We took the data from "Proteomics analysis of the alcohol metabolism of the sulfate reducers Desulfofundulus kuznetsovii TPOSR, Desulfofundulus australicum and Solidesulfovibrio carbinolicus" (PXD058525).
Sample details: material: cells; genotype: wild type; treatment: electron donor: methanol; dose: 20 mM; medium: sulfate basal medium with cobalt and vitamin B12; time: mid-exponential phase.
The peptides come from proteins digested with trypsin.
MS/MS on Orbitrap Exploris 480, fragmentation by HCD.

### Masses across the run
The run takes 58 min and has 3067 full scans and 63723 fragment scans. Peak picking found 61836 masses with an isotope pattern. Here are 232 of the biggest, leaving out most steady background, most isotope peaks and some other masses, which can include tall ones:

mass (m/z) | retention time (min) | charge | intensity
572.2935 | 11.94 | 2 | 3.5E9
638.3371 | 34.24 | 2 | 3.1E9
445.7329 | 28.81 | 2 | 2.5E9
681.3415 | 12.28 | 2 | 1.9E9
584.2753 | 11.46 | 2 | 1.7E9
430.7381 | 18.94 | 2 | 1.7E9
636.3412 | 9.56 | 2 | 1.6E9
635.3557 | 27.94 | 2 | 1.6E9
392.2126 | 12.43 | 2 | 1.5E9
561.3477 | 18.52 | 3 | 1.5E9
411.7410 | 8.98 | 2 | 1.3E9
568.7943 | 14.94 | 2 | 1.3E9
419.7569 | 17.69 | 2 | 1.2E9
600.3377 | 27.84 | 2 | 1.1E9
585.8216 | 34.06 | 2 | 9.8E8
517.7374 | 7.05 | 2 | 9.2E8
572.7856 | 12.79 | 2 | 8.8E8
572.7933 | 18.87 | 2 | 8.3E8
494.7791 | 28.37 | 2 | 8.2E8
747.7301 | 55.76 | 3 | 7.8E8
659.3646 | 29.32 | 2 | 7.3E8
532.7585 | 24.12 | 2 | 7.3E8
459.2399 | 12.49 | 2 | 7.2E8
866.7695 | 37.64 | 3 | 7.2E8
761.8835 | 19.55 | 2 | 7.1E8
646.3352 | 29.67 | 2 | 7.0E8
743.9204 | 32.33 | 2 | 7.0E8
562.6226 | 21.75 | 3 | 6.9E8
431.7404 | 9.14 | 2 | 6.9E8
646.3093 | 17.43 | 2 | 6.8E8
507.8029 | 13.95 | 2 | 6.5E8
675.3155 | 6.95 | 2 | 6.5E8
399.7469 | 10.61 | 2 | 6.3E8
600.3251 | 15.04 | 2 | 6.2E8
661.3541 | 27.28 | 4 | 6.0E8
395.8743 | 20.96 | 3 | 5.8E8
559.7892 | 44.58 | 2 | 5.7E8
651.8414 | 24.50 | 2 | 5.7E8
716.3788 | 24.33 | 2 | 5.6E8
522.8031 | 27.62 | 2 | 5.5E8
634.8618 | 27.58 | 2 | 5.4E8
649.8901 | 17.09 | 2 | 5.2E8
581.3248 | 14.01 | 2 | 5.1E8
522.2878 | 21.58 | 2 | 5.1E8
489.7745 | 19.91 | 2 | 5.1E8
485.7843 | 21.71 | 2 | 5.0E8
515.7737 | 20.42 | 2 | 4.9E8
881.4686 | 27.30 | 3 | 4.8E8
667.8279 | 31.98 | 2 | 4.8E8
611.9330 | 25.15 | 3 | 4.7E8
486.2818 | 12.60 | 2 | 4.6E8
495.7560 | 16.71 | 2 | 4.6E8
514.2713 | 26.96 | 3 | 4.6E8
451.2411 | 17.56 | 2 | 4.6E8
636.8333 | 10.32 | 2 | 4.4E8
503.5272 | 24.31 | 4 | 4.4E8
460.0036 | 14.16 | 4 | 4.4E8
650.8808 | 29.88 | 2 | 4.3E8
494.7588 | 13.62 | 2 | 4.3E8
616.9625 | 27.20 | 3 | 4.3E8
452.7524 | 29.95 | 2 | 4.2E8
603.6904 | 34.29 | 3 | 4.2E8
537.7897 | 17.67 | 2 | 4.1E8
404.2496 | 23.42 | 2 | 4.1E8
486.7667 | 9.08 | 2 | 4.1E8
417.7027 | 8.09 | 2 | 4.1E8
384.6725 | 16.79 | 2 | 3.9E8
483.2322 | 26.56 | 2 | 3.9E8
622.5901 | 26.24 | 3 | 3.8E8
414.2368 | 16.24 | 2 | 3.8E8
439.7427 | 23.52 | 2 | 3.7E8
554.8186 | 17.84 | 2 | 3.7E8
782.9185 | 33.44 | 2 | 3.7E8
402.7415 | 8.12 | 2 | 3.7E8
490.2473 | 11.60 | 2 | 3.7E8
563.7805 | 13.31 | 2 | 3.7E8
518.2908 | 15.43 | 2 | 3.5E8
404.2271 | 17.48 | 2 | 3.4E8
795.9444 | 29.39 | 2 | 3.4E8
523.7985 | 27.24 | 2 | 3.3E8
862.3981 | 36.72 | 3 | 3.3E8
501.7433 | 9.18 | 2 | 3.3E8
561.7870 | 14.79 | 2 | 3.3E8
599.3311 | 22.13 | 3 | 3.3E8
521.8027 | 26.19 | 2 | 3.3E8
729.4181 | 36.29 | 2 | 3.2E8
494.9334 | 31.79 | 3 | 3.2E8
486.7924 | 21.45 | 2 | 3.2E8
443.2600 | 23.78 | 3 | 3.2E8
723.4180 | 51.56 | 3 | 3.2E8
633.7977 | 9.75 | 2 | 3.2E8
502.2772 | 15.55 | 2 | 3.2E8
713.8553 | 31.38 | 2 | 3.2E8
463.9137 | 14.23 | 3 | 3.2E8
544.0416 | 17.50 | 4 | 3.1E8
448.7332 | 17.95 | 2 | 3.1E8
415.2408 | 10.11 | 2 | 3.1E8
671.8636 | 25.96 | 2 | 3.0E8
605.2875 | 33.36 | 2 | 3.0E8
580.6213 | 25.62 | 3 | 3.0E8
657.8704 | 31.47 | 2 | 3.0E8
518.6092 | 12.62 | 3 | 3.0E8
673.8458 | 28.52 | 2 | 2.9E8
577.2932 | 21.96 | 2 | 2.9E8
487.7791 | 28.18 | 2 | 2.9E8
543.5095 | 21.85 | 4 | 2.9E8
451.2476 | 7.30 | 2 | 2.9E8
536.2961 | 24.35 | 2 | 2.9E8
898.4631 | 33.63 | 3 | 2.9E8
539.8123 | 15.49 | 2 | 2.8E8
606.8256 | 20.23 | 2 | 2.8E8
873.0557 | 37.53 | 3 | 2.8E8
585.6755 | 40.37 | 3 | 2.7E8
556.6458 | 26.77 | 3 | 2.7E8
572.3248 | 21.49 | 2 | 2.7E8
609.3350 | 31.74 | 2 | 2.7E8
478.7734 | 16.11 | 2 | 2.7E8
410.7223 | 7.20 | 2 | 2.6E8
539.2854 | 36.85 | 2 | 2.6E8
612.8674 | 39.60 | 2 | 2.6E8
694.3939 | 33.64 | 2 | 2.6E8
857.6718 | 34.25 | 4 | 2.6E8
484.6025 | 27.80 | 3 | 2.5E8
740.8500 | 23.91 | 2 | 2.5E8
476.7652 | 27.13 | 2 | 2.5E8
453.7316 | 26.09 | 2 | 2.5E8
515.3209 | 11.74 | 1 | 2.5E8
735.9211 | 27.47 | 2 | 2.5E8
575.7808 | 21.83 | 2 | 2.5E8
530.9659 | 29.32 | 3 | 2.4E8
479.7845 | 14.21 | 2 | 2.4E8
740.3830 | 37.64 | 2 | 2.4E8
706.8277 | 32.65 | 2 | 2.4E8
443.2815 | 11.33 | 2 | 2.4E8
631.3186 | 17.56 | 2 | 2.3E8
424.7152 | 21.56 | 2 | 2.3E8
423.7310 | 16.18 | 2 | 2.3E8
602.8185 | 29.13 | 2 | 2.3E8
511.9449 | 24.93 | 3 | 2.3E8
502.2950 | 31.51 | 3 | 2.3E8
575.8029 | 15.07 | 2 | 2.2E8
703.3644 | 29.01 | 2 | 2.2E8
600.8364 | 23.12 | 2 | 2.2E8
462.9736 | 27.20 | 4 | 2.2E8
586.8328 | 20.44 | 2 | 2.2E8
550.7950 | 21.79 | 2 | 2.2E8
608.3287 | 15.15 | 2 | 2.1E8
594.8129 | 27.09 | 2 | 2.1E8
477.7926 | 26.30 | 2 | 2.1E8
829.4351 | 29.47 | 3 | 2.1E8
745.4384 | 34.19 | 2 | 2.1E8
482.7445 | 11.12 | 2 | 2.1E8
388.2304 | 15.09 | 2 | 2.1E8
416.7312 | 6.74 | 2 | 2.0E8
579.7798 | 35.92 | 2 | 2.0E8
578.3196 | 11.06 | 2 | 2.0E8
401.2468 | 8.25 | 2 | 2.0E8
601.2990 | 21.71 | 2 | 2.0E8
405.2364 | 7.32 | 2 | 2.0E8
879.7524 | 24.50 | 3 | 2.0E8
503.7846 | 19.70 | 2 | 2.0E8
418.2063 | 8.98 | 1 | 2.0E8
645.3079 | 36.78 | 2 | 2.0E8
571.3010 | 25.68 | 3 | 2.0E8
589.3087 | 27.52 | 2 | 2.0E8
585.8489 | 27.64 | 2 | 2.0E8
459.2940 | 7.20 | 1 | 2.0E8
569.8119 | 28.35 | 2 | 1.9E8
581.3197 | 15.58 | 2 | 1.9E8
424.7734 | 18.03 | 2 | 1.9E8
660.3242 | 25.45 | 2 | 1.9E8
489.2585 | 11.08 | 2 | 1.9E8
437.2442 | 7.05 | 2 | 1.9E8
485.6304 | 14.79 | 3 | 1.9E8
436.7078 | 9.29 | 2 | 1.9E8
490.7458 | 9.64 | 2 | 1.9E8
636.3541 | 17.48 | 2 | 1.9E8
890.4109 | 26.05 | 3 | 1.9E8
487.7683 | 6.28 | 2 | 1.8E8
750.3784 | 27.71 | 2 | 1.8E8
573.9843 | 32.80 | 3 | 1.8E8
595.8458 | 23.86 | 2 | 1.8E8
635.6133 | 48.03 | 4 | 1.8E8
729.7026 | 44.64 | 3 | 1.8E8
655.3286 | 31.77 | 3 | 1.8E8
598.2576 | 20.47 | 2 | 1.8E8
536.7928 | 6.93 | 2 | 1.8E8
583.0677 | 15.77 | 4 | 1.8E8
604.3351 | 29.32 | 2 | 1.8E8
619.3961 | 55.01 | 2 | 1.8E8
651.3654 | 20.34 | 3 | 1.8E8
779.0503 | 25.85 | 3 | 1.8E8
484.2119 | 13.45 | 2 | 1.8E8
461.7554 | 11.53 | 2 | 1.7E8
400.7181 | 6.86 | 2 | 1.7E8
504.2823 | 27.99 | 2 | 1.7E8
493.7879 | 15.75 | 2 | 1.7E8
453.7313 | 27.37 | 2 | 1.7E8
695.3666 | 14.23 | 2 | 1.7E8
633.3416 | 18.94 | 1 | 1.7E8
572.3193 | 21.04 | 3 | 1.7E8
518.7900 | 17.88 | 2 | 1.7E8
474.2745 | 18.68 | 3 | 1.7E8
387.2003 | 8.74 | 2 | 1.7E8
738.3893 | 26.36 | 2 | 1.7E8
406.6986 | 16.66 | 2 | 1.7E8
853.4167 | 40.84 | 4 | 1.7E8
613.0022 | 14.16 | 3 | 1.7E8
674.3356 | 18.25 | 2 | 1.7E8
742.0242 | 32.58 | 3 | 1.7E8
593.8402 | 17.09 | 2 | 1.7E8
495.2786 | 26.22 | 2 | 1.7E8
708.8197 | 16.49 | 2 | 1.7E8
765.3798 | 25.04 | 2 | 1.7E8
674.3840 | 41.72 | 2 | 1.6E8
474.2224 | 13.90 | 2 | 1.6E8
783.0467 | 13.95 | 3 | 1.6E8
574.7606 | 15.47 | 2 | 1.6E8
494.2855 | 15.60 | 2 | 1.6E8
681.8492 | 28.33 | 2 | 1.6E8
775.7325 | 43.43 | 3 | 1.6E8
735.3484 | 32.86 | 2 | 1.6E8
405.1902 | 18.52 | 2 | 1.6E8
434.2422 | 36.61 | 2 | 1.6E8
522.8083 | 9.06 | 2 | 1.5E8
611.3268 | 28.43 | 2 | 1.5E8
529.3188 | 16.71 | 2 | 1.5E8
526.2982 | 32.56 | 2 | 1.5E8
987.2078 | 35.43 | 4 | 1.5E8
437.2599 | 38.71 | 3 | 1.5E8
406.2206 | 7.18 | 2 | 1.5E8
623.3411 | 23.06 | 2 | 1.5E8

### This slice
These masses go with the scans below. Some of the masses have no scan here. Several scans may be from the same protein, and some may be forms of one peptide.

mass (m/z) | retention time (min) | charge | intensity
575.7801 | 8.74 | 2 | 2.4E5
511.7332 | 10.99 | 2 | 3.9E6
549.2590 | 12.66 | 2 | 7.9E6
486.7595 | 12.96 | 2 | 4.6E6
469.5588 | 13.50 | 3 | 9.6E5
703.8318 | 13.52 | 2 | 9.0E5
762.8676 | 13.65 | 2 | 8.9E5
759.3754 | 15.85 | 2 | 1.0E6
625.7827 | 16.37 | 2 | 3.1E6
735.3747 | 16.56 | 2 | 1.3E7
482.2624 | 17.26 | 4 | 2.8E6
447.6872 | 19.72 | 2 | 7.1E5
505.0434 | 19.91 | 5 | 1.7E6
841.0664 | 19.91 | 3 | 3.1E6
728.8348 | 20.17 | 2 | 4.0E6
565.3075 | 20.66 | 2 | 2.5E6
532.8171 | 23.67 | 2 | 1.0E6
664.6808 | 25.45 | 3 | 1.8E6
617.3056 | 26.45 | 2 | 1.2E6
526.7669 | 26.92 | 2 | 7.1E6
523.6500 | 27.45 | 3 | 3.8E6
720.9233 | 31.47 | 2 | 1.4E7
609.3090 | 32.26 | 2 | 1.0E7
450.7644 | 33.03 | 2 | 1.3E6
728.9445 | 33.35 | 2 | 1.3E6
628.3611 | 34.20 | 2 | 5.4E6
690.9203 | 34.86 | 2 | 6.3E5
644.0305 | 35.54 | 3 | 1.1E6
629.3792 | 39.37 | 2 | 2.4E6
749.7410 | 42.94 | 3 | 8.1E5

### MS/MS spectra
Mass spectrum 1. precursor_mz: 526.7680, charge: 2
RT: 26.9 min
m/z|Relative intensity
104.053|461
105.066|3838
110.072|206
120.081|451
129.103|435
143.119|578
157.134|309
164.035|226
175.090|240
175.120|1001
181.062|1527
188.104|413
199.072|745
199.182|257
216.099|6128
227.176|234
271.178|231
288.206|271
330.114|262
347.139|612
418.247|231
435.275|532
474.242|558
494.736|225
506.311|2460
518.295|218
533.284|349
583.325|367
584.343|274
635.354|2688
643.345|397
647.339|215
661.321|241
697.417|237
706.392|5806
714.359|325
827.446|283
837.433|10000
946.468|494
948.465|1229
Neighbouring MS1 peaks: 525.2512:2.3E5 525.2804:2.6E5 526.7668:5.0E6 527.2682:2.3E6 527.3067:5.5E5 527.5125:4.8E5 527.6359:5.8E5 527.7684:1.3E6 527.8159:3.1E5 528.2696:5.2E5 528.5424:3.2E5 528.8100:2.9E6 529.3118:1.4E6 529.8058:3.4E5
Interpreted peaks:
837.433	y7
216.099	b2
706.392	y6
635.354	y5
506.311	y4
948.465	y8-NH3
175.120	y1
199.072	b2-NH3
347.139	b3
474.242	y8-H2O 2+
435.275	y3
104.053	imm M
120.081	imm F
188.104	a2
288.206	y2
330.114	b3-NH3
271.178	y2-NH3
418.247	y3-NH3
Best match: SQMAEAFLR
Est. probability: 0.99
Other contenders: n/a

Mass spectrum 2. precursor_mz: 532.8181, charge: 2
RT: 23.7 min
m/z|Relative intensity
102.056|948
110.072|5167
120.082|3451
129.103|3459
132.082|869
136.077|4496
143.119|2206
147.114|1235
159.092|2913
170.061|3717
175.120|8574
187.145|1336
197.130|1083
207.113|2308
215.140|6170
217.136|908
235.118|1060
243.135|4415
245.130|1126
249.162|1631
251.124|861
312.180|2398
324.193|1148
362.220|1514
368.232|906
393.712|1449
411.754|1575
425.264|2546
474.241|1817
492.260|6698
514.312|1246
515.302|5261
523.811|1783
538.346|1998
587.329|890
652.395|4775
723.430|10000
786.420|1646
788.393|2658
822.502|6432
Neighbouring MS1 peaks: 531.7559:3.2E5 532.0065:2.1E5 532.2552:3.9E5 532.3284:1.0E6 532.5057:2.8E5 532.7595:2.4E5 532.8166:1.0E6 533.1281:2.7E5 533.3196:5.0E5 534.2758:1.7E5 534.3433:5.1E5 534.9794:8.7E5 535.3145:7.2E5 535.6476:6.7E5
Interpreted peaks:
723.430	y6
175.120	y1
822.502	y7
215.140	a2
110.072	imm H
652.395	y5
243.135	b2
425.264	y3
312.180	y2
538.346	y4
523.811	p-H2O 2+
411.754	y7 2+
362.220	y6 2+
324.193	b3-H2O
102.056	a1
Best match: ELVANLIHR
Est. probability: 0.99
Other contenders: n/a

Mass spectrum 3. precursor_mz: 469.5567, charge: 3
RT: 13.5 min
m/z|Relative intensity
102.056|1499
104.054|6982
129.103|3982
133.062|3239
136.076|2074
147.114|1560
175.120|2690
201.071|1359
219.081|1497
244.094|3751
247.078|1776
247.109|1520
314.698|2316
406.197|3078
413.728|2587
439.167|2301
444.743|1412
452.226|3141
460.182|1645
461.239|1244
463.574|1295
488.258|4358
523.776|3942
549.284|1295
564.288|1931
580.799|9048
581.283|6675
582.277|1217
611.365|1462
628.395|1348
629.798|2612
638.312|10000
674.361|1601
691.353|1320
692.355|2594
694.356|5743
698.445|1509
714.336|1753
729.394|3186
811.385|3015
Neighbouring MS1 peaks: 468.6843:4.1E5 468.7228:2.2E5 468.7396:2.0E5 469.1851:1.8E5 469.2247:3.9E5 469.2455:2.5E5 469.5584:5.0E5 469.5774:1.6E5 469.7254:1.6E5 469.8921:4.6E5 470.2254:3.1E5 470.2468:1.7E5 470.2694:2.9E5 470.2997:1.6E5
Interpreted peaks:
638.312	y11 2+
580.799	y10 2+
104.054	imm M
488.258	y8 2+
523.776	y9 2+
175.120	y1
629.798	y11-NH3 2+
314.698	y5 2+
247.078	b2
102.056	imm E
219.081	a2
611.365	y5-NH3
444.743	y7 2+
628.395	y5
Best match: MDNASMEPTVRR
Est. probability: 0.99
Other contenders: n/a

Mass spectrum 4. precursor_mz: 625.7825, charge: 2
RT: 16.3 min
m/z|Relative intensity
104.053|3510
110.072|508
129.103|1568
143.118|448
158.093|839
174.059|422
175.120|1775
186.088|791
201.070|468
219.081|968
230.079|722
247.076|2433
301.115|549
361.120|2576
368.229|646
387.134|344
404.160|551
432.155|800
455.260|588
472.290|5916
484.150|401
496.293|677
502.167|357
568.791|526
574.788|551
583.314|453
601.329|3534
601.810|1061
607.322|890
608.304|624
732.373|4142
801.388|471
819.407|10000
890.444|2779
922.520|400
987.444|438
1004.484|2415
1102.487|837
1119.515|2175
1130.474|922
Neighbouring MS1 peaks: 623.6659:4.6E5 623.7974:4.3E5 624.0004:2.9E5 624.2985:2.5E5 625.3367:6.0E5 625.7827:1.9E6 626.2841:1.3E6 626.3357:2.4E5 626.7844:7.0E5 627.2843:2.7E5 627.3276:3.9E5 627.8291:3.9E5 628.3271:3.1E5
Relative to scan 3, the neutral mass is about 156.10 Da lighter. The peaks in common include that scan's b2 and y1. Moved by the same mass: that scan's y5 to 472.290 (y4 here).
Interpreted peaks:
819.407	y7
472.290	y4
732.373	y6
601.329	y5
104.053	imm M
890.444	y8
361.120	b3
247.076	b2
1004.484	y9
1119.515	y10
175.120	y1
219.081	a2
158.093	y1-NH3
1102.487	y10-NH3
432.155	b4
186.088	internal-NA
230.079	internal-DN
455.260	y4-NH3
404.160	a4
301.115	internal-DNA
801.388	y7-H2O
502.167	b5-NH3
Best match: MDNASMEPTVR
Est. probability: 0.99
Other contenders: n/a

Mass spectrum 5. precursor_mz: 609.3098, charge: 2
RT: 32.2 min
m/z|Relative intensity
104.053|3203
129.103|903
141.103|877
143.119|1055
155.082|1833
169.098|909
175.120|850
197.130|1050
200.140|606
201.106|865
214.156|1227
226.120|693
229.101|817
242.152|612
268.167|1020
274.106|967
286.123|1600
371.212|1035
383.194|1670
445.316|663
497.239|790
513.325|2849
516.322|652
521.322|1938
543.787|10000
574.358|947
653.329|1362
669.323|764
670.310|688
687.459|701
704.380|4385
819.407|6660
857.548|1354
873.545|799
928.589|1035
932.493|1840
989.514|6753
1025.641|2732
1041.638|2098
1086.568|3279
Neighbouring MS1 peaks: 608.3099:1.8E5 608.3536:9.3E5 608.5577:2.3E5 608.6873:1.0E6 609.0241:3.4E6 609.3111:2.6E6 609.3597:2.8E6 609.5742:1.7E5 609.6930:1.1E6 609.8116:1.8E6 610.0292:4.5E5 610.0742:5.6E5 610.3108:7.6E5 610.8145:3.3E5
Interpreted peaks:
543.787	y10 2+
989.514	y9
819.407	y7
704.380	y6
1086.568	y10
104.053	imm M
932.493	y8
155.082	internal-PG
383.194	internal-PGID
286.123	b3
268.167	internal-PGI
201.106	a2
175.120	y1
229.101	b2
516.322	y4
Best match: MPGIDGMEVLR
Est. probability: 0.99
Other contenders: n/a

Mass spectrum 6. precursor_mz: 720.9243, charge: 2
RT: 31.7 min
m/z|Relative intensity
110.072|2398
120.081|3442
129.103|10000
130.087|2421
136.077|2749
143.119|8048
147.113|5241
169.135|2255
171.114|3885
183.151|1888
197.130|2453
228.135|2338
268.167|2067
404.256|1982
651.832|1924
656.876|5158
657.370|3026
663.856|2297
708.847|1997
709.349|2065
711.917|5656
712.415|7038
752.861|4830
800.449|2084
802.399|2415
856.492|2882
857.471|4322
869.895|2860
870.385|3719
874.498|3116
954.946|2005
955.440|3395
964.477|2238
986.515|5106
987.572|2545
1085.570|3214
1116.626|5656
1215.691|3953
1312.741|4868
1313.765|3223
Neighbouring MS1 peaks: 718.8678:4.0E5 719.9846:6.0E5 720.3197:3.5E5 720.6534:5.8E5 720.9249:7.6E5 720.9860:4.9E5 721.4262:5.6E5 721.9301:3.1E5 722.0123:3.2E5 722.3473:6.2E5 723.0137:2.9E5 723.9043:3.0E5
Interpreted peaks:
129.103	y1-H2O
712.415	p-NH3 2+
711.917	p-H2O 2+
1116.626	y10
147.113	y1
656.876	y12 2+
1312.741	y12
857.471	y8-NH3
1215.691	y11
874.498	y8
856.492	y8-H2O
987.572	y9
130.087	y1-NH3
404.256	y4
Best match: KPVEIDELLGTVK
Est. probability: 0.99
Other contenders: n/a

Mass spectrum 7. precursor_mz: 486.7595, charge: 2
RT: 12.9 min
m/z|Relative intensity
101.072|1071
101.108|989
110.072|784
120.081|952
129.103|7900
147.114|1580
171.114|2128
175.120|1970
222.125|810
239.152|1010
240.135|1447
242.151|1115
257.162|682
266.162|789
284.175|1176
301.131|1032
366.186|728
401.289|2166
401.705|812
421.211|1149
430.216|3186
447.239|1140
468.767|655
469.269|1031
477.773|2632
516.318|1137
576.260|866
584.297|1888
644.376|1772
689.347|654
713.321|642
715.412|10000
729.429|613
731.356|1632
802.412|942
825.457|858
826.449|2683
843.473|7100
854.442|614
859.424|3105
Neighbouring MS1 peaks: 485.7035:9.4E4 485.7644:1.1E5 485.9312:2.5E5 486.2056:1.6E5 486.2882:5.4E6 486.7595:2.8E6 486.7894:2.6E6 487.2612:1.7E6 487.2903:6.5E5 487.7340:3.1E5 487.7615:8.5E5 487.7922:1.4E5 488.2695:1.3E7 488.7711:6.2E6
Interpreted peaks:
129.103	y1-H2O
430.216	y7 2+
859.424	y7
171.114	b2
584.297	y4
147.114	y1
284.175	y2
447.239	y3
242.151	b3
101.108	imm K
120.081	imm F
401.705	y6 2+
266.162	y2-H2O
110.072	imm H
366.186	y5 2+
689.347	b6
Best match: LGAFHYHK
Est. probability: 0.99
Other contenders: n/a
Probably co-isolated: KQAQDLLR, charge 2, m/z 486.29; its peaks: y1 175.120, b2 257.162, y3 401.289, y4 516.318, y5 644.376, y6 715.412, y7 843.473

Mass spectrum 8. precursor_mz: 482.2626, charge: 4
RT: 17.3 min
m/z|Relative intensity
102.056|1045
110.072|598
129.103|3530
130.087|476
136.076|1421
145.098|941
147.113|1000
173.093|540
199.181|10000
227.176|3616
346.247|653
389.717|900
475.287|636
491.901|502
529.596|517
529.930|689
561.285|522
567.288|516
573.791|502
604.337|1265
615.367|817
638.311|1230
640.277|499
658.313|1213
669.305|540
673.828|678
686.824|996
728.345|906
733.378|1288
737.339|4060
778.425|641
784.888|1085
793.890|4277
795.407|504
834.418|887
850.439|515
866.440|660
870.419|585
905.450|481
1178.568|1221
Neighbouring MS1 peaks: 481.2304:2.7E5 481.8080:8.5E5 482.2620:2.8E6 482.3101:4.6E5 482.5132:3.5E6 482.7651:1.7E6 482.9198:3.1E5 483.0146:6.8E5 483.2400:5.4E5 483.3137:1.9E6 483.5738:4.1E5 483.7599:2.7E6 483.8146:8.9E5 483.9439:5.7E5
Interpreted peaks:
199.181	a2
793.890	y15 2+
737.339	y14 2+
227.176	b2
129.103	y1-H2O
733.378	y6
604.337	y5
1178.568	y11
658.313	y12 2+
784.888	y15-H2O 2+
102.056	imm E
147.113	y1
686.824	y13 2+
145.098	internal-AT-CO
728.345	y14-H2O 2+
834.418	y7
529.930	y15 3+ isotope
346.247	y3
475.287	y4
110.072	imm H
173.093	internal-AT
529.596	y15 3+
567.288	y16 3+
850.439	y16 2+
491.901	y14 3+
905.450	y8
130.087	y1-NH3
Best match: IIILTGHGTDATEEEAKK
Est. probability: 0.99
Other contenders: n/a

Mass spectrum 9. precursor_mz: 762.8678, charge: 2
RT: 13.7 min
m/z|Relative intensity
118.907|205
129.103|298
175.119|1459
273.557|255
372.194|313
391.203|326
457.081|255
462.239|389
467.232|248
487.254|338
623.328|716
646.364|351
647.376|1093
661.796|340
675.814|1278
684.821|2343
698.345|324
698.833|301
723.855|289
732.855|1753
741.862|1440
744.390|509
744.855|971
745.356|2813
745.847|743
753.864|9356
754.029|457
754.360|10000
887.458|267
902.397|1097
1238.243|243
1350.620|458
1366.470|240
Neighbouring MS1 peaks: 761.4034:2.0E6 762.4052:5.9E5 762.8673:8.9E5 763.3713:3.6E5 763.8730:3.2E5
Interpreted peaks:
754.360	p-NH3 2+
753.864	p-H2O 2+
175.119	y1
675.814	b11 2+
902.397	b8
623.328	y4
1350.620	b11
698.345	y11 2+
467.232	y3
Best match: EAARVEMDRYER
Est. probability: 0.55
Other contenders: n/a

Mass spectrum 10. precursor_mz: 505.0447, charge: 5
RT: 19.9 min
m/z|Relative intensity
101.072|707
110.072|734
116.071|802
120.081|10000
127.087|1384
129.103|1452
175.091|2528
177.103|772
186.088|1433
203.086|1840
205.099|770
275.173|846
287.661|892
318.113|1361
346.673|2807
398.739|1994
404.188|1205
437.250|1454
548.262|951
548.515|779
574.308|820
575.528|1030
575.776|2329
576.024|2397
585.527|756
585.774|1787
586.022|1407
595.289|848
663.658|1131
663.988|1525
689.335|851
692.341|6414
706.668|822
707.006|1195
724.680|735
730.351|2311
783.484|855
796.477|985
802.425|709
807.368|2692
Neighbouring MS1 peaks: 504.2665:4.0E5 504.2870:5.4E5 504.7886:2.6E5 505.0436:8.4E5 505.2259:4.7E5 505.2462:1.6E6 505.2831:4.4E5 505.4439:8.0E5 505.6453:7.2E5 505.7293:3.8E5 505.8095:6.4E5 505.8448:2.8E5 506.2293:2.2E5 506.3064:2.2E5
Interpreted peaks:
120.081	imm F
730.351	y19 3+
663.988	y17 3+ isotope
437.250	y3
404.188	b4
707.006	y18 3+ isotope
663.658	y17 3+
287.661	y4 2+
689.335	y5
706.668	y18 3+
574.308	y4
177.103	a2
205.099	b2
110.072	imm H
802.425	y6
101.072	imm Q
Best match: FGQAEDEARKDGNTEALDHYVR
Est. probability: 0.90
Other contenders: n/a

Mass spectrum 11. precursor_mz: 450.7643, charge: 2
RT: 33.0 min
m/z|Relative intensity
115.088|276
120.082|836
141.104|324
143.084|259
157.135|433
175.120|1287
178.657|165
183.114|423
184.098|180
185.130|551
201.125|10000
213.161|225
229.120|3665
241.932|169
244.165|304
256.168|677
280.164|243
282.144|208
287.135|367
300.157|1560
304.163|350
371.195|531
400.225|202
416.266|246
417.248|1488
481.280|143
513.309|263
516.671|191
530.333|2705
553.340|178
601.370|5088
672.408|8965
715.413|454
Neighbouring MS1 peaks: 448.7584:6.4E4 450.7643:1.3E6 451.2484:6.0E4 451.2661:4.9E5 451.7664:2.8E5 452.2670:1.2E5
Interpreted peaks:
201.125	a2
672.408	y6
601.370	y5
229.120	b2
530.333	y4
300.157	b3
417.248	y3
175.120	y1
256.168	internal-LAA
185.130	internal-LA
371.195	b4
157.135	internal-LA-CO
287.135	y2-NH3
304.163	y2
115.088	internal-AA-CO
513.309	y4-NH3
143.084	internal-AA
282.144	b3-H2O
400.225	y3-NH3
Best match: DLAALIER
Est. probability: 0.99
Other contenders: n/a

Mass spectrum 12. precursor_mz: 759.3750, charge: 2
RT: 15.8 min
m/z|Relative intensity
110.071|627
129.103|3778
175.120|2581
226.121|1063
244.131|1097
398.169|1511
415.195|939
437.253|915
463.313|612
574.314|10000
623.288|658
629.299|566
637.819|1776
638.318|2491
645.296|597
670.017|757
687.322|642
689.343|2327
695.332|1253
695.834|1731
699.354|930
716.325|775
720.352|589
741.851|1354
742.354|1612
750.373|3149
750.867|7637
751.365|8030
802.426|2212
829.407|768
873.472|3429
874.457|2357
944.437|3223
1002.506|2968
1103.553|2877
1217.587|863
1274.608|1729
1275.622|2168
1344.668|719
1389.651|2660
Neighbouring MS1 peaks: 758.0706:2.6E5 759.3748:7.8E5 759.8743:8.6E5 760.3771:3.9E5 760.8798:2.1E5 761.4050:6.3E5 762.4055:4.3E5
Relative to scan 10, the neutral mass is about 1003.45 Da lighter. Shared peaks include that scan's y3, y4, y5 and y6.
Interpreted peaks:
574.314	y4
751.365	p-NH3 2+ isotope
750.867	p-NH3 2+
873.472	y7
944.437	b9
750.373	p-H2O 2+
1002.506	y8
1103.553	y9
1389.651	y12
175.120	y1
638.318	y11 2+ isotope
689.343	y5
802.426	y6
1275.622	y11 isotope
637.819	y11 2+
695.834	y12 2+ isotope
1274.608	y11
398.169	b4-NH3
695.332	y12 2+
244.131	b2
226.121	b2-H2O
415.195	b4
437.253	y3
1217.587	y10
716.325	b7
829.407	b8
110.071	imm H
645.296	b6
629.299	y11-NH3 2+
Best match: KDGNTEALDHYVR
Est. probability: 0.99
Other contenders: n/a

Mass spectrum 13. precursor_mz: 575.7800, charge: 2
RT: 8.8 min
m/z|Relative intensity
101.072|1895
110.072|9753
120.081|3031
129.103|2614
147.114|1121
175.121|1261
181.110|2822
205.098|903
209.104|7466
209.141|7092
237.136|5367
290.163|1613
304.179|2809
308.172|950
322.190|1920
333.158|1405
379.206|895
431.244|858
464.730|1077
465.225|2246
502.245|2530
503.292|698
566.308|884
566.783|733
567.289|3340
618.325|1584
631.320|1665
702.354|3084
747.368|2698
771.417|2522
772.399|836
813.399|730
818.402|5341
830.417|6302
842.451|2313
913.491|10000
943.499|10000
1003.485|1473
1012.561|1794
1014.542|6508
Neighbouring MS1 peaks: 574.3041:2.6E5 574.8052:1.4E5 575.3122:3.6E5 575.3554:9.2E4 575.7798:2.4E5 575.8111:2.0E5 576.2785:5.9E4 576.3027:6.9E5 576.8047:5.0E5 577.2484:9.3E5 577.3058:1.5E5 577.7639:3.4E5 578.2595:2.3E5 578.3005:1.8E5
Interpreted peaks:
818.402	y7
120.081	imm F
747.368	y6
129.103	y1-H2O
502.245	y9 2+
465.225	y8-NH3 2+
101.072	imm Q
618.325	y5
1003.485	y9
333.158	b3
147.114	y1
464.730	y8-H2O 2+
205.098	b2
566.783	p-H2O 2+
503.292	y4
Best match: FGQAEDEARK
Est. probability: 0.99
Other contenders: n/a
Probably co-isolated: HVAAGGGTPQVR, charge 2, m/z 575.31; its peaks: y1 175.121, b2 237.136, b3 308.172, y8 771.417, y9 842.451, y10 913.491, y11 1012.561

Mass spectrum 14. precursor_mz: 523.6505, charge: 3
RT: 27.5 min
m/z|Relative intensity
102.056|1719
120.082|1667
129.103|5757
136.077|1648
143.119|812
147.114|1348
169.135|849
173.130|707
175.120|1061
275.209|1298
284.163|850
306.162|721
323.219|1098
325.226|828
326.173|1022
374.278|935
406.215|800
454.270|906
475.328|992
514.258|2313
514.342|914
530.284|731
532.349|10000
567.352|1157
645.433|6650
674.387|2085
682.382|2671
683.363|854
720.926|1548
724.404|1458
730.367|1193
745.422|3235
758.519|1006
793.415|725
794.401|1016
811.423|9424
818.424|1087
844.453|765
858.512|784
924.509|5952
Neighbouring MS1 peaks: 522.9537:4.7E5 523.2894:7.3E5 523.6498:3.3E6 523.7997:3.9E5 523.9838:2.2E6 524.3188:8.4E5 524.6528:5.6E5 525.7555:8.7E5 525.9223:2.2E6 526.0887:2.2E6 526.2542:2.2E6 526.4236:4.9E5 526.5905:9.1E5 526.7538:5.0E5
Relative to scan 6, the neutral mass is about 128.10 Da heavier. Shared peaks include that scan's y1. Shifted by that mass, divided by the ion's charge: that scan's y4 to 532.349 (y5 here), y12 2+ to 720.926 (y13 2+ here).
Interpreted peaks:
532.349	y5
811.423	b7
645.433	y6
924.509	b8
129.103	y1-H2O
682.382	b6
102.056	imm E
720.926	y13 2+
147.114	y1
275.209	y2
567.352	b5
323.219	y6 2+
326.173	internal-PVE
794.401	b7-NH3
758.519	y7
475.328	y4
374.278	y3
514.342	y5-H2O
454.270	b4
325.226	b3
406.215	b7 2+
793.415	b7-H2O
Best match: KPVEIDELLGTVKK
Est. probability: 0.99
Other contenders: n/a

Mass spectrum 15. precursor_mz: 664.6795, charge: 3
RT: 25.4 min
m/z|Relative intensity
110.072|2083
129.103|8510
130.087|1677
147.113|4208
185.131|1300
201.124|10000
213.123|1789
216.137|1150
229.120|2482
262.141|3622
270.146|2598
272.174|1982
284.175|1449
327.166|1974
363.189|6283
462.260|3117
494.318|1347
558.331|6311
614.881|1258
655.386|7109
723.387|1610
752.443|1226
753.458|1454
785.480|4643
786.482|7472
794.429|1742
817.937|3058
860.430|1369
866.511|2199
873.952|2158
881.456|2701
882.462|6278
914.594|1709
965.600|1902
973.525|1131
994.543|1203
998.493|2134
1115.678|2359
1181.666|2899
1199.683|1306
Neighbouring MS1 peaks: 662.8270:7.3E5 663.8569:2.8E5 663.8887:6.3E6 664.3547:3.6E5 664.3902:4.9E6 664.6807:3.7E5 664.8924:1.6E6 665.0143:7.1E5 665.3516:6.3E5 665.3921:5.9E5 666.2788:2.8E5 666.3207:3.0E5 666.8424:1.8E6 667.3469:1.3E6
Interpreted peaks:
201.124	a2
129.103	y1-H2O
882.462	y15 2+
147.113	y1
817.937	y14 2+
881.456	y8
229.120	b2
873.952	y15-NH3 2+
998.493	b8
110.072	imm H
794.429	y7
130.087	y1-NH3
723.387	y6
284.175	y2
494.318	y4
994.543	y9
Best match: DLENQRLELSADNPLHK
Est. probability: 0.99
Other contenders: n/a

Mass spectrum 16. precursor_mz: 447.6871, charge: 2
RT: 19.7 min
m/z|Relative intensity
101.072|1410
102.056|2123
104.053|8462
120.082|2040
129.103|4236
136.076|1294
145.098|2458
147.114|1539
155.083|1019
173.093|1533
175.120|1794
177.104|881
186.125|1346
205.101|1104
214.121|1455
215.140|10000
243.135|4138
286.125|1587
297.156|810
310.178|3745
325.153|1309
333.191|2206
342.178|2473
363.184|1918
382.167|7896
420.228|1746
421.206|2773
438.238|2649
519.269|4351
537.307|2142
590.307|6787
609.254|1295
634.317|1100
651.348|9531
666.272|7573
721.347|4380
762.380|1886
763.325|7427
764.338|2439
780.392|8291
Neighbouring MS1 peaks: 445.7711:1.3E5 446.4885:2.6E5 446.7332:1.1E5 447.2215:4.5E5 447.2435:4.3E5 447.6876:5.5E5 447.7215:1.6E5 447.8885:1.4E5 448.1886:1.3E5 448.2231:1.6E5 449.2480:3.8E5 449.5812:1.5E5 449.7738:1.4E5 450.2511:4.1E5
Interpreted peaks:
104.053	imm M
382.167	y7 2+
666.272	y6
763.325	y7
363.184	y3
175.120	y1
286.125	b3
609.254	y5
Best match: MPGMDGMR
Est. probability: 0.99
Other contenders: n/a
Probably co-isolated: ATMAWASR, charge 2, m/z 447.22; its peaks: b2 173.093, y3 333.191, y4 519.269, y5 590.307, y6 721.347

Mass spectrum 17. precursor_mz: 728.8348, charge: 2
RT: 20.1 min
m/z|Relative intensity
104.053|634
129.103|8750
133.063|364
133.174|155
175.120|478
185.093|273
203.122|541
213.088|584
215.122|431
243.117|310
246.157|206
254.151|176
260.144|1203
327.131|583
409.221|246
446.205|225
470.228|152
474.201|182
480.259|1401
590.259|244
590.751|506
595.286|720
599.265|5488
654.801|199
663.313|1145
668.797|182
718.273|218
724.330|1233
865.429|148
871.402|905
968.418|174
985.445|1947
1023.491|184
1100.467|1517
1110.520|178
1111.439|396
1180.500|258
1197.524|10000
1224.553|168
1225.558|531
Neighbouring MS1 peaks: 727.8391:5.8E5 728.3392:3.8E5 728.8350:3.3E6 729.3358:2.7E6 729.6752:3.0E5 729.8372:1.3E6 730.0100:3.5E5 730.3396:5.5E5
Interpreted peaks:
1197.524	y10
599.265	y10 2+
985.445	y8
1100.467	y9
480.259	y4
724.330	y6
260.144	b2
663.313	y11 2+
871.402	y7
595.286	y5
104.053	imm M
213.088	internal-PD
327.131	internal-PDN
590.751	y10-NH3 2+
175.120	y1
243.117	b2-NH3
185.093	internal-PD-CO
1180.500	y10-NH3
409.221	y3
590.259	y10-H2O 2+
718.273	internal-PDNFED
246.157	y2
654.801	y11-NH3 2+
474.201	internal-PDNF
968.418	y8-NH3
Best match: MKPDNFEDAYAR
Est. probability: 0.99
Other contenders: n/a

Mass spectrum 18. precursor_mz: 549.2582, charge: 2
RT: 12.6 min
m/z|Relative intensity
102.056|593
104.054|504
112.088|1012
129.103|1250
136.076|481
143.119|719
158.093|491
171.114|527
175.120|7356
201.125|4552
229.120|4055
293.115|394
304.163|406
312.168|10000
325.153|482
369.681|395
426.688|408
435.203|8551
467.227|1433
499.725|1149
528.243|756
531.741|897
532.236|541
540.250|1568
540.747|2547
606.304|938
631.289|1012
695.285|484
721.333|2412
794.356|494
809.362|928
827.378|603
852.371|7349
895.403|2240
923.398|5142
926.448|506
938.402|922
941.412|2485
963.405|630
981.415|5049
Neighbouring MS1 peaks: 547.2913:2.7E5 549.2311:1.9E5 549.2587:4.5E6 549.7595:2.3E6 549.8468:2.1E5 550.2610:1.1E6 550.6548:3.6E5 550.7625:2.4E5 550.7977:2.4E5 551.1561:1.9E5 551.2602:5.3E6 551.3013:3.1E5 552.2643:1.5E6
Interpreted peaks:
312.168	y4 2+
435.203	y6 2+
175.120	y1
852.371	y6-NH3
923.398	b7
981.415	y7-NH3
201.125	a2
229.120	b2
540.747	p-NH3 2+
721.333	y5-NH3
895.403	a7
540.250	p-H2O 2+
467.227	y3
499.725	y7 2+
112.088	imm R-NH3
631.289	b5
606.304	y4-NH3
102.056	imm E
104.054	imm M
794.356	b6
158.093	y1-NH3
136.076	imm Y
426.688	y6-NH3 2+
304.163	y2
369.681	y5 2+
293.115	internal-YE
Best match: VEMDRYER
Est. probability: 0.99
Other contenders: n/a

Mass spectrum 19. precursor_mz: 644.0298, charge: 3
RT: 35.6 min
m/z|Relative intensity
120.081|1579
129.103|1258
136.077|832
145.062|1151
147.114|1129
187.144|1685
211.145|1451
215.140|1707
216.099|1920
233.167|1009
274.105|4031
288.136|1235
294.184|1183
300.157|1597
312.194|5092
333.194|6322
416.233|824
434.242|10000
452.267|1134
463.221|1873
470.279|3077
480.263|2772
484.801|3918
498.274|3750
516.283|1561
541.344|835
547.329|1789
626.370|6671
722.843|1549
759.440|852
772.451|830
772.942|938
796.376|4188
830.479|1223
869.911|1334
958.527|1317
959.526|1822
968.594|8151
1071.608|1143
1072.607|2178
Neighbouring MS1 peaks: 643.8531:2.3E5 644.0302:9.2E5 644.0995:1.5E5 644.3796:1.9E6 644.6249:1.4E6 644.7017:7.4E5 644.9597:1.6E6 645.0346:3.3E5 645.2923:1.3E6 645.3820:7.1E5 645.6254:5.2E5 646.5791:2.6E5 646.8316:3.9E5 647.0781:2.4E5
Interpreted peaks:
968.594	y9
274.105	b3
484.801	y9 2+
463.221	internal-GEIY
300.157	internal-GEI
145.062	b2
541.344	y10 2+
136.077	imm Y
772.451	y14 2+
Best match: SGEIYALDIPGEGLVIKR
Est. probability: 0.90
Other contenders: n/a

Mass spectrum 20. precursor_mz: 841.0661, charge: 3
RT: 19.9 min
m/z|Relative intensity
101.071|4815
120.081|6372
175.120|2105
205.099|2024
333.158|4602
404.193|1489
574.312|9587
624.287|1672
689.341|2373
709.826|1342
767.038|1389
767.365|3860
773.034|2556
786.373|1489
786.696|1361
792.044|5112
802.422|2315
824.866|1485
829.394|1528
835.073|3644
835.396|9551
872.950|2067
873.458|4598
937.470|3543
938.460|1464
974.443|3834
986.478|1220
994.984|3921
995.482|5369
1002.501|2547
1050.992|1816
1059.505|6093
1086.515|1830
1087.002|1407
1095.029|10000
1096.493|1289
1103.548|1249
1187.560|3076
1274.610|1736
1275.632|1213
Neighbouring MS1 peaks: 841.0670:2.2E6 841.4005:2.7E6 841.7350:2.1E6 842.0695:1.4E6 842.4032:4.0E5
The same neutral mass as scan 10, in a different charge state and at about the same time. Recurring here: that scan's b2, b4, y4, y5 and y6.
Interpreted peaks:
1095.029	y19 2+
574.312	y4
835.396	p-NH3 3+
120.081	imm F
1059.505	y18 2+
995.482	y17 2+ isotope
792.044	y21 3+
101.071	imm Q
333.158	b3
873.458	y7
994.984	y17 2+
974.443	b18 2+
835.073	p-H2O 3+
937.470	y16 2+
1187.560	y21 2+
773.034	y20 3+
1002.501	y8
689.341	y5
802.422	y6
175.120	y1
872.950	y15 2+
205.099	b2
1086.515	y9-NH3
1050.992	y18-NH3 2+
1274.610	y11
624.287	b11 2+
404.193	b4
824.866	b15 2+
709.826	b13 2+
1103.548	y9
986.478	y17-NH3 2+
Best match: FGQAEDEARKDGNTEALDHYVR
Est. probability: 0.99
Other contenders: n/a

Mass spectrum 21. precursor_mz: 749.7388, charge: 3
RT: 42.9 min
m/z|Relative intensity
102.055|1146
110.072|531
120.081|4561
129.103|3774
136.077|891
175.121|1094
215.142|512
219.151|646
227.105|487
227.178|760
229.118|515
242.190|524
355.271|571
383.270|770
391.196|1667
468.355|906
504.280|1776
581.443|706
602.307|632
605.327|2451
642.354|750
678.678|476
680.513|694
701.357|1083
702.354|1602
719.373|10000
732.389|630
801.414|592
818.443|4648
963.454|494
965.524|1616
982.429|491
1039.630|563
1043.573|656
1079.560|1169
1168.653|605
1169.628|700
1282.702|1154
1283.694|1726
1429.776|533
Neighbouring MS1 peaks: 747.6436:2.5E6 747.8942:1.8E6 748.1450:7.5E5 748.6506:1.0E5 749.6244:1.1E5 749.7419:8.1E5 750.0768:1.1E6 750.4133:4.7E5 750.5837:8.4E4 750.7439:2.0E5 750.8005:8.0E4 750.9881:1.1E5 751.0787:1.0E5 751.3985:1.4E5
Interpreted peaks:
719.373	y6
818.443	y7
120.081	imm F
605.327	y5
504.280	y4
391.196	y3
965.524	y8
702.354	y6-NH3
1079.560	y9
1282.702	b11
102.055	imm E
175.121	y1
701.357	y6-H2O
468.355	b4
227.178	internal-LL
581.443	b5
680.513	b6
1168.653	b10
801.414	y7-NH3
355.271	b3
1429.776	b12
242.190	b2
215.142	internal-TL
Best match: IKLLLVDDEENFVNTLSER
Est. probability: 0.98
Other contenders: n/a

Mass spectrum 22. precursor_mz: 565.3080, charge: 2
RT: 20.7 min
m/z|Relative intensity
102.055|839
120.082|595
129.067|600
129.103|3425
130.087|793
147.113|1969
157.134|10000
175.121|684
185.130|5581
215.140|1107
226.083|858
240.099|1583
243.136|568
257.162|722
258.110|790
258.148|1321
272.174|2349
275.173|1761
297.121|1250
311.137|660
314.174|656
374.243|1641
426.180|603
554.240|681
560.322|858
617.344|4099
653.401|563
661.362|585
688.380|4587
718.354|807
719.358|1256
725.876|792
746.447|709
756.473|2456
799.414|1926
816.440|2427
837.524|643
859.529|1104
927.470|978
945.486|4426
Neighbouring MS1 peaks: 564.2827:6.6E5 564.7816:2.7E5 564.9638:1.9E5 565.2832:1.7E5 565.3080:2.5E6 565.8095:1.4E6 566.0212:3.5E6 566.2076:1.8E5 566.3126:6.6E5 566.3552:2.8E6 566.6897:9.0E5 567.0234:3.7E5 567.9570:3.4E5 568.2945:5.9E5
Interpreted peaks:
157.134	a2
185.130	b2
688.380	y6
945.486	y8
617.344	y5
129.103	y1-H2O
816.440	y7
147.113	y1
799.414	y7-NH3
275.173	y2
374.243	y3
240.099	internal-EQ-H2O
258.148	y2-NH3
215.140	internal-LE-CO
927.470	y8-H2O
560.322	y4
102.055	imm E
130.087	y1-NH3
258.110	internal-EQ
257.162	y2-H2O
314.174	b3
129.067	internal-AG
243.136	internal-LE
Best match: ALEQAGWVQK
Est. probability: 0.99
Other contenders: n/a

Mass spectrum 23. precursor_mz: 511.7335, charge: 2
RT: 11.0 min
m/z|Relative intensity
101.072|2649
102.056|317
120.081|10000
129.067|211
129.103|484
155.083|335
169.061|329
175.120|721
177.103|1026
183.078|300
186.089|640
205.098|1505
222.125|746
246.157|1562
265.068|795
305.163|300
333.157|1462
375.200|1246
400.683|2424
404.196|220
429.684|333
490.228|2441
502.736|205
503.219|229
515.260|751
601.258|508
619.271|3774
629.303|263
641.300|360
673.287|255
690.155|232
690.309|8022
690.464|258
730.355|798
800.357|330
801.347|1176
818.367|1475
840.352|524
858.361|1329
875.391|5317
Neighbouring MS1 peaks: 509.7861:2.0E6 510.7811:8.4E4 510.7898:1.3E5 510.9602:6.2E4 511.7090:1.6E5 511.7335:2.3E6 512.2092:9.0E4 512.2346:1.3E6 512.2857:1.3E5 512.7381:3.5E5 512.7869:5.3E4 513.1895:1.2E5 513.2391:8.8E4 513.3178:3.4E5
Relative to scan 13, this peptide measures about 128.09 Da lighter. The peaks in common include that scan's b2 and b3. Moved by the same mass: scan 13's y4 to 375.200 (y3 here), y5 to 490.228 (y4 here), y6 to 619.271 (y5 here), y7 to 690.309 (y6 here), y9 to 875.391 (y8 here).
Interpreted peaks:
120.081	imm F
690.309	y6
875.391	y8
619.271	y5
101.072	imm Q
490.228	y4
400.683	y7-H2O 2+
246.157	y2
205.098	b2
818.367	y7
333.157	b3
858.361	y8-NH3
375.200	y3
801.347	y7-NH3
177.103	a2
175.120	y1
186.089	internal-GQ
601.258	y5-H2O
429.684	y8-NH3 2+
800.357	y7-H2O
102.056	imm E
305.163	a3
673.287	y6-NH3
503.219	p-NH3 2+
404.196	b4
Best match: FGQAEDEAR
Est. probability: 0.99
Other contenders: n/a

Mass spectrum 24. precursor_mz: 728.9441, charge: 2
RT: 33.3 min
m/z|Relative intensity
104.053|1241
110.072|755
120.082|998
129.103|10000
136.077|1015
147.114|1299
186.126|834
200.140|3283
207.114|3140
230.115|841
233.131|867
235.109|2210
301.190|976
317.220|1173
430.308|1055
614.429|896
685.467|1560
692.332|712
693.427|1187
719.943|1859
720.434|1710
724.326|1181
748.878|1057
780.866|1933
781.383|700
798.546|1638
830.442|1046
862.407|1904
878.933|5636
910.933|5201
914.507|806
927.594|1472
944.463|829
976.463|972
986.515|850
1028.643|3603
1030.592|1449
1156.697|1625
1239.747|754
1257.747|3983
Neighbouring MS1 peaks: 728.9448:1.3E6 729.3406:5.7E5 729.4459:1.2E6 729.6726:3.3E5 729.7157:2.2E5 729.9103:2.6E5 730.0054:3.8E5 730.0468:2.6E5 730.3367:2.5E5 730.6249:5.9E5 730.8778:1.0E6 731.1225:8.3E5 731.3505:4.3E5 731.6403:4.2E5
Interpreted peaks:
129.103	y1-H2O
1257.747	y12
1028.643	y10
200.140	b2
719.943	p-H2O 2+
720.434	p-NH3 2+
798.546	y8
1156.697	y11
685.467	y7
927.594	y9
147.114	y1
693.427	y13 2+
317.220	y3
430.308	y4
301.190	b3
614.429	y6
914.507	b9
1239.747	y12-H2O
Best match: AKTQTEIAAILGIK
Est. probability: 0.99
Other contenders: n/a

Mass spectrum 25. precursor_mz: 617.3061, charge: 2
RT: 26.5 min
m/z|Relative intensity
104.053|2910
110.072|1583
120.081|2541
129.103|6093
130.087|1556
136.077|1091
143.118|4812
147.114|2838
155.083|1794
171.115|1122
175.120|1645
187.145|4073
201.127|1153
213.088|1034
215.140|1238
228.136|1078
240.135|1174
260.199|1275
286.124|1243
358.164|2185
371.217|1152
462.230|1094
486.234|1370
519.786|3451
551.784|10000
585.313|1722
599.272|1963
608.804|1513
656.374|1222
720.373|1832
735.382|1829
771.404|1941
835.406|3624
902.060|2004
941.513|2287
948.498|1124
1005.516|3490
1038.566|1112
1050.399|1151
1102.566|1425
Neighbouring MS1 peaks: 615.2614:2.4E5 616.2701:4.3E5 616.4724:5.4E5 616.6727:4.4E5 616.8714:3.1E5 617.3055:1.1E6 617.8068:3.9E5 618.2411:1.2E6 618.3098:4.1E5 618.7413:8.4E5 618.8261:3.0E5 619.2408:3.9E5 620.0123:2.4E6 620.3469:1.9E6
Compared with scan 5, this peptide measures about 15.99 Da heavier. The peaks in common include scan 5's b3 and y1. Moved by the same mass: scan 5's y6 to 720.373, y7 to 835.406, y8 to 948.498, y9 to 1005.516, y10 to 1102.566.
Interpreted peaks:
551.784	y10 2+
835.406	y7
1005.516	y9
519.786	y10-CH4SO 2+
104.053	imm M
941.513	y9-CH4SO
771.404	y7-CH4SO
720.373	y6
175.120	y1
608.804	p-NH3 2+
1102.566	y10
286.124	b3
656.374	y6-CH4SO
948.498	y8
1038.566	y10-CH4SO
Best match: MPGIDGM[Oxidation]EVLR
Est. probability: 0.99
Other contenders: n/a

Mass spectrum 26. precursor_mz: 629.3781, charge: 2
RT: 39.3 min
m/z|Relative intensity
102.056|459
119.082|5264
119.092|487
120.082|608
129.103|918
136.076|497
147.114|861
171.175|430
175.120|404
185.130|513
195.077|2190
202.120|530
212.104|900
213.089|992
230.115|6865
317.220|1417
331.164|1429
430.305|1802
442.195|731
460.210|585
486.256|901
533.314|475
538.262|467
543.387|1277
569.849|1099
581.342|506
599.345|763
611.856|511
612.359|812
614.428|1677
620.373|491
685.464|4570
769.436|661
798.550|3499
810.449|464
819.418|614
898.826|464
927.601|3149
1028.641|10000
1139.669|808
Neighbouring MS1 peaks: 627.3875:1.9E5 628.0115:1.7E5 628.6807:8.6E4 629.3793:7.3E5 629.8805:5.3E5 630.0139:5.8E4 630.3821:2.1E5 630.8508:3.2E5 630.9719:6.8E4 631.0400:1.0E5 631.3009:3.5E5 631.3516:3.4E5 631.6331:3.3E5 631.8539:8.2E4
Compared with scan 24, this peptide measures about 199.13 Da lighter. Recurring here: that scan's y1, y3, y4, y6, y7, y8, y9 and y10.
Interpreted peaks:
1028.641	y10
230.115	b2
685.464	y7
798.550	y8
927.601	y9
430.305	y4
614.428	y6
331.164	b3
317.220	y3
543.387	y5
569.849	y11-H2O 2+
213.089	b2-NH3
129.103	y1-H2O
212.104	b2-H2O
147.114	y1
1139.669	y11-NH3
442.195	b4-H2O
460.210	b4
202.120	a2
185.130	internal-IA
620.373	p-H2O 2+
810.449	b8-H2O
102.056	imm E
Best match: TQTEIAAILGIK
Est. probability: 0.99
Other contenders: n/a

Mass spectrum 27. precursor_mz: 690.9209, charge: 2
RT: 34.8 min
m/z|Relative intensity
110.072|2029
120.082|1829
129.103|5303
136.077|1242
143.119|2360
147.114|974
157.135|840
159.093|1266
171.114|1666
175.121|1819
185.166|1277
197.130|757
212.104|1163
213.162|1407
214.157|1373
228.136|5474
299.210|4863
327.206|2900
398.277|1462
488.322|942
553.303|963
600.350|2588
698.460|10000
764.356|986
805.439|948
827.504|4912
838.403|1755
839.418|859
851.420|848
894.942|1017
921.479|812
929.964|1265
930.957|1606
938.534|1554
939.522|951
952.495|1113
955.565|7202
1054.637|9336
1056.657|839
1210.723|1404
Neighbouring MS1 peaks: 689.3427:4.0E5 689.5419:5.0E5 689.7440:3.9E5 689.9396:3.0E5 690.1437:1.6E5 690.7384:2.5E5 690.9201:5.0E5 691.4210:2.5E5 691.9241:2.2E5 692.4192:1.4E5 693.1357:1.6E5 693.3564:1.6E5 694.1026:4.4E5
Interpreted peaks:
698.460	y6
1054.637	y9
955.565	y8
228.136	b3
827.504	y7
299.210	a4
327.206	b4
143.119	a2
175.121	y1
171.114	b2
938.534	y8-NH3
1210.723	y11
488.322	y4
Best match: GLGVVQEPLSIIR
Est. probability: 0.99
Other contenders: n/a

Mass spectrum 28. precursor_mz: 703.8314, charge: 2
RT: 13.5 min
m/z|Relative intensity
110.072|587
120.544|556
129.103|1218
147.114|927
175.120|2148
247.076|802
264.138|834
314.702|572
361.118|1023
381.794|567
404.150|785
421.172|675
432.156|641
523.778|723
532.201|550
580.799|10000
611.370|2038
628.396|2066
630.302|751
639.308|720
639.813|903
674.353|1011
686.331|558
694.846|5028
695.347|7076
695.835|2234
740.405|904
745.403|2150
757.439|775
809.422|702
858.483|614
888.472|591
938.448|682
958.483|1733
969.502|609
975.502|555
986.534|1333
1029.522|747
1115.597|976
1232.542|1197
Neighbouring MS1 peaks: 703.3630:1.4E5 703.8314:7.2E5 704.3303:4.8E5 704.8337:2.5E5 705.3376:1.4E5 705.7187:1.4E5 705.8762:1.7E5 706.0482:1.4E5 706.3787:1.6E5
The same neutral mass as scan 3, in a different charge state and at about the same time. Recurring here: scan 3's b2, y1, y5, y9 2+ and y10 2+.
Interpreted peaks:
580.799	y10 2+
175.120	y1
628.396	y5
611.370	y5-NH3
958.483	y8-NH3
1232.542	b11
361.118	b3
740.405	y6-NH3
247.076	b2
757.439	y6
1029.522	y9-NH3
523.778	y9 2+
432.156	b4
888.472	y7
975.502	y8
Best match: MDNASMEPTVRR
Est. probability: 0.99
Other contenders: n/a

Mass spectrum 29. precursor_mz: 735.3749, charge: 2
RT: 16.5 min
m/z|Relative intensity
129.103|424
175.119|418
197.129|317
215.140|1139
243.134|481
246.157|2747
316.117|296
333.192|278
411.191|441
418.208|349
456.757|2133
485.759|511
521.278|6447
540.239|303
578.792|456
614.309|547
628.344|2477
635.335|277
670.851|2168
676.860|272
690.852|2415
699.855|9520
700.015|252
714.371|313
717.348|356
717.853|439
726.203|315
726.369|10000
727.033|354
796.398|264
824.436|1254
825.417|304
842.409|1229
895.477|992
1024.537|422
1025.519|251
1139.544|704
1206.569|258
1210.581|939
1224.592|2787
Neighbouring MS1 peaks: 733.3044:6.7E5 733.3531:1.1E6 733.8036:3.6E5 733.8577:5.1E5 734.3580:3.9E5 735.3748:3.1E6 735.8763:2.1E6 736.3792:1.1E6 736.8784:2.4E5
Interpreted peaks:
726.369	p-H2O 2+
521.278	y10 2+
1224.592	b12
246.157	y2
628.344	y6
690.852	b13 2+
670.851	y13 2+
456.757	y9 2+
824.436	y8-NH3
842.409	b8
215.140	a2
895.477	y9-NH3
1210.581	y12-NH3
1139.544	y11-NH3
614.309	y12 2+
243.134	b2
578.792	y11 2+
411.191	b4-H2O
418.208	y4
316.117	internal-ADE
Best match: ELADEAGRPLGDRA
Est. probability: 0.99
Other contenders: n/a

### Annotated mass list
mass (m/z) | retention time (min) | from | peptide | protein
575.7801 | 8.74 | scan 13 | FGQAEDEARK | DUF4398 domain-containing protein (A0A4P6HJE8)
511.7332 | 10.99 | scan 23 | FGQAEDEAR | DUF4398 domain-containing protein (A0A4P6HJE8)
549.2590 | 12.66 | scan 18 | VEMDRYER | DUF4398 domain-containing protein (A0A4P6HJE8)
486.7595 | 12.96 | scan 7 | LGAFHYHK | Response regulator (A0A4P6HGV2)
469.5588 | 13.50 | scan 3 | MDNASMEPTVRR | XRE family transcriptional regulator (A0A4P6HMD7)
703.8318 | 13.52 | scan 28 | MDNASMEPTVRR | XRE family transcriptional regulator (A0A4P6HMD7)
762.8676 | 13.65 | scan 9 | EAARVEMDRYER (uncertain) | DUF4398 domain-containing protein (A0A4P6HJE8), if the peptide is right
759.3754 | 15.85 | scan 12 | KDGNTEALDHYVR | DUF4398 domain-containing protein (A0A4P6HJE8)
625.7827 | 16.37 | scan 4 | MDNASMEPTVR | XRE family transcriptional regulator (A0A4P6HMD7)
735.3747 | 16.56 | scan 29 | ELADEAGRPLGDRA | Low molecular weight phosphatase family protein (A0A4P6HRR9)
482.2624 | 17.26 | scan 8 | IIILTGHGTDATEEEAKK | Response regulator (A0A4P6HGV2)
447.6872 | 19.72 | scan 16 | MPGMDGMR | Sigma-54-dependent Fis family transcriptional regulator (A0A4P6HJX1)
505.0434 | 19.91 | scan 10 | FGQAEDEARKDGNTEALDHYVR | DUF4398 domain-containing protein (A0A4P6HJE8)
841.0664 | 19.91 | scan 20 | FGQAEDEARKDGNTEALDHYVR | DUF4398 domain-containing protein (A0A4P6HJE8)
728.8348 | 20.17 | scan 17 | MKPDNFEDAYAR | XRE family transcriptional regulator (A0A4P6HMD7)
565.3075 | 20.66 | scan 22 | ALEQAGWVQK | Sigma-54-dependent Fis family transcriptional regulator (A0A4P6HJX1)
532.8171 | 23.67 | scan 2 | ELVANLIHR | Sigma-54-dependent Fis family transcriptional regulator (A0A4P6HJX1)
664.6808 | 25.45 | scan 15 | DLENQRLELSADNPLHK | XRE family transcriptional regulator (A0A4P6HMD7)
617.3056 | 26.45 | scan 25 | MPGIDGM[Oxidation]EVLR | Response regulator (A0A4P6HGV2)
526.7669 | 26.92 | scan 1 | SQMAEAFLR | Low molecular weight phosphatase family protein (A0A4P6HRR9)
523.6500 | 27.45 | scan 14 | KPVEIDELLGTVKK | Response regulator (A0A4P6HGV2)
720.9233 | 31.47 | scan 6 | KPVEIDELLGTVK | Response regulator (A0A4P6HGV2)
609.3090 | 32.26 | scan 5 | MPGIDGMEVLR | Response regulator (A0A4P6HGV2)
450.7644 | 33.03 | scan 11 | DLAALIER | Sigma-54-dependent Fis family transcriptional regulator (A0A4P6HJX1)
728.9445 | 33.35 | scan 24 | AKTQTEIAAILGIK | XRE family transcriptional regulator (A0A4P6HMD7)
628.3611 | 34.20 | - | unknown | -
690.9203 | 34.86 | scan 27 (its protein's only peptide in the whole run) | GLGVVQEPLSIIR | Glycolate oxidase iron-sulfur subunit (A0A1M4Z1M8) (rests on one peptide)
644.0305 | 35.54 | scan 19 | SGEIYALDIPGEGLVIKR | XRE family transcriptional regulator (A0A4P6HMD7)
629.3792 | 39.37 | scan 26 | TQTEIAAILGIK | XRE family transcriptional regulator (A0A4P6HMD7)
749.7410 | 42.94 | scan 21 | IKLLLVDDEENFVNTLSER | Response regulator (A0A4P6HGV2)

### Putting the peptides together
- Scans 1 and 29: 2 peptides of Low molecular weight phosphatase family protein (C3Y92_00525, A0A4P6HRR9, Solidesulfovibrio carbinolicus). These scans cover residues 14-22 and 137-150 of its 150 residues.
- Scans 2, 11, 16 and 22: 4 peptides of Sigma-54-dependent Fis family transcriptional regulator (C3Y92_09430, A0A4P6HJX1, Solidesulfovibrio carbinolicus). These scans cover residues 63-70, 159-166, 185-193 and 420-429 of its 460 residues.
- Scans 3, 4, 15, 17, 19, 24, 26 and 28: 7 peptides of XRE family transcriptional regulator (C3Y92_11355, A0A4P6HMD7, Solidesulfovibrio carbinolicus). These scans cover residues 1-12, 19-32, 136-147, 162-179 and 183-199 of its 223 residues.
- Scans 5, 6, 7, 8, 14, 21 and 25: 6 peptides of Response regulator (C3Y92_02655, A0A4P6HGV2, Solidesulfovibrio carbinolicus). These scans cover residues 4-22, 57-67 and 78-117 of its 150 residues.
- Scans 10, 12, 13, 18, 20 and 23: 5 peptides of DUF4398 domain-containing protein (C3Y92_08880, A0A4P6HJE8, Solidesulfovibrio carbinolicus). These scans cover residues 57-78 and 85-92 of its 107 residues. Scan 9 may belong here too.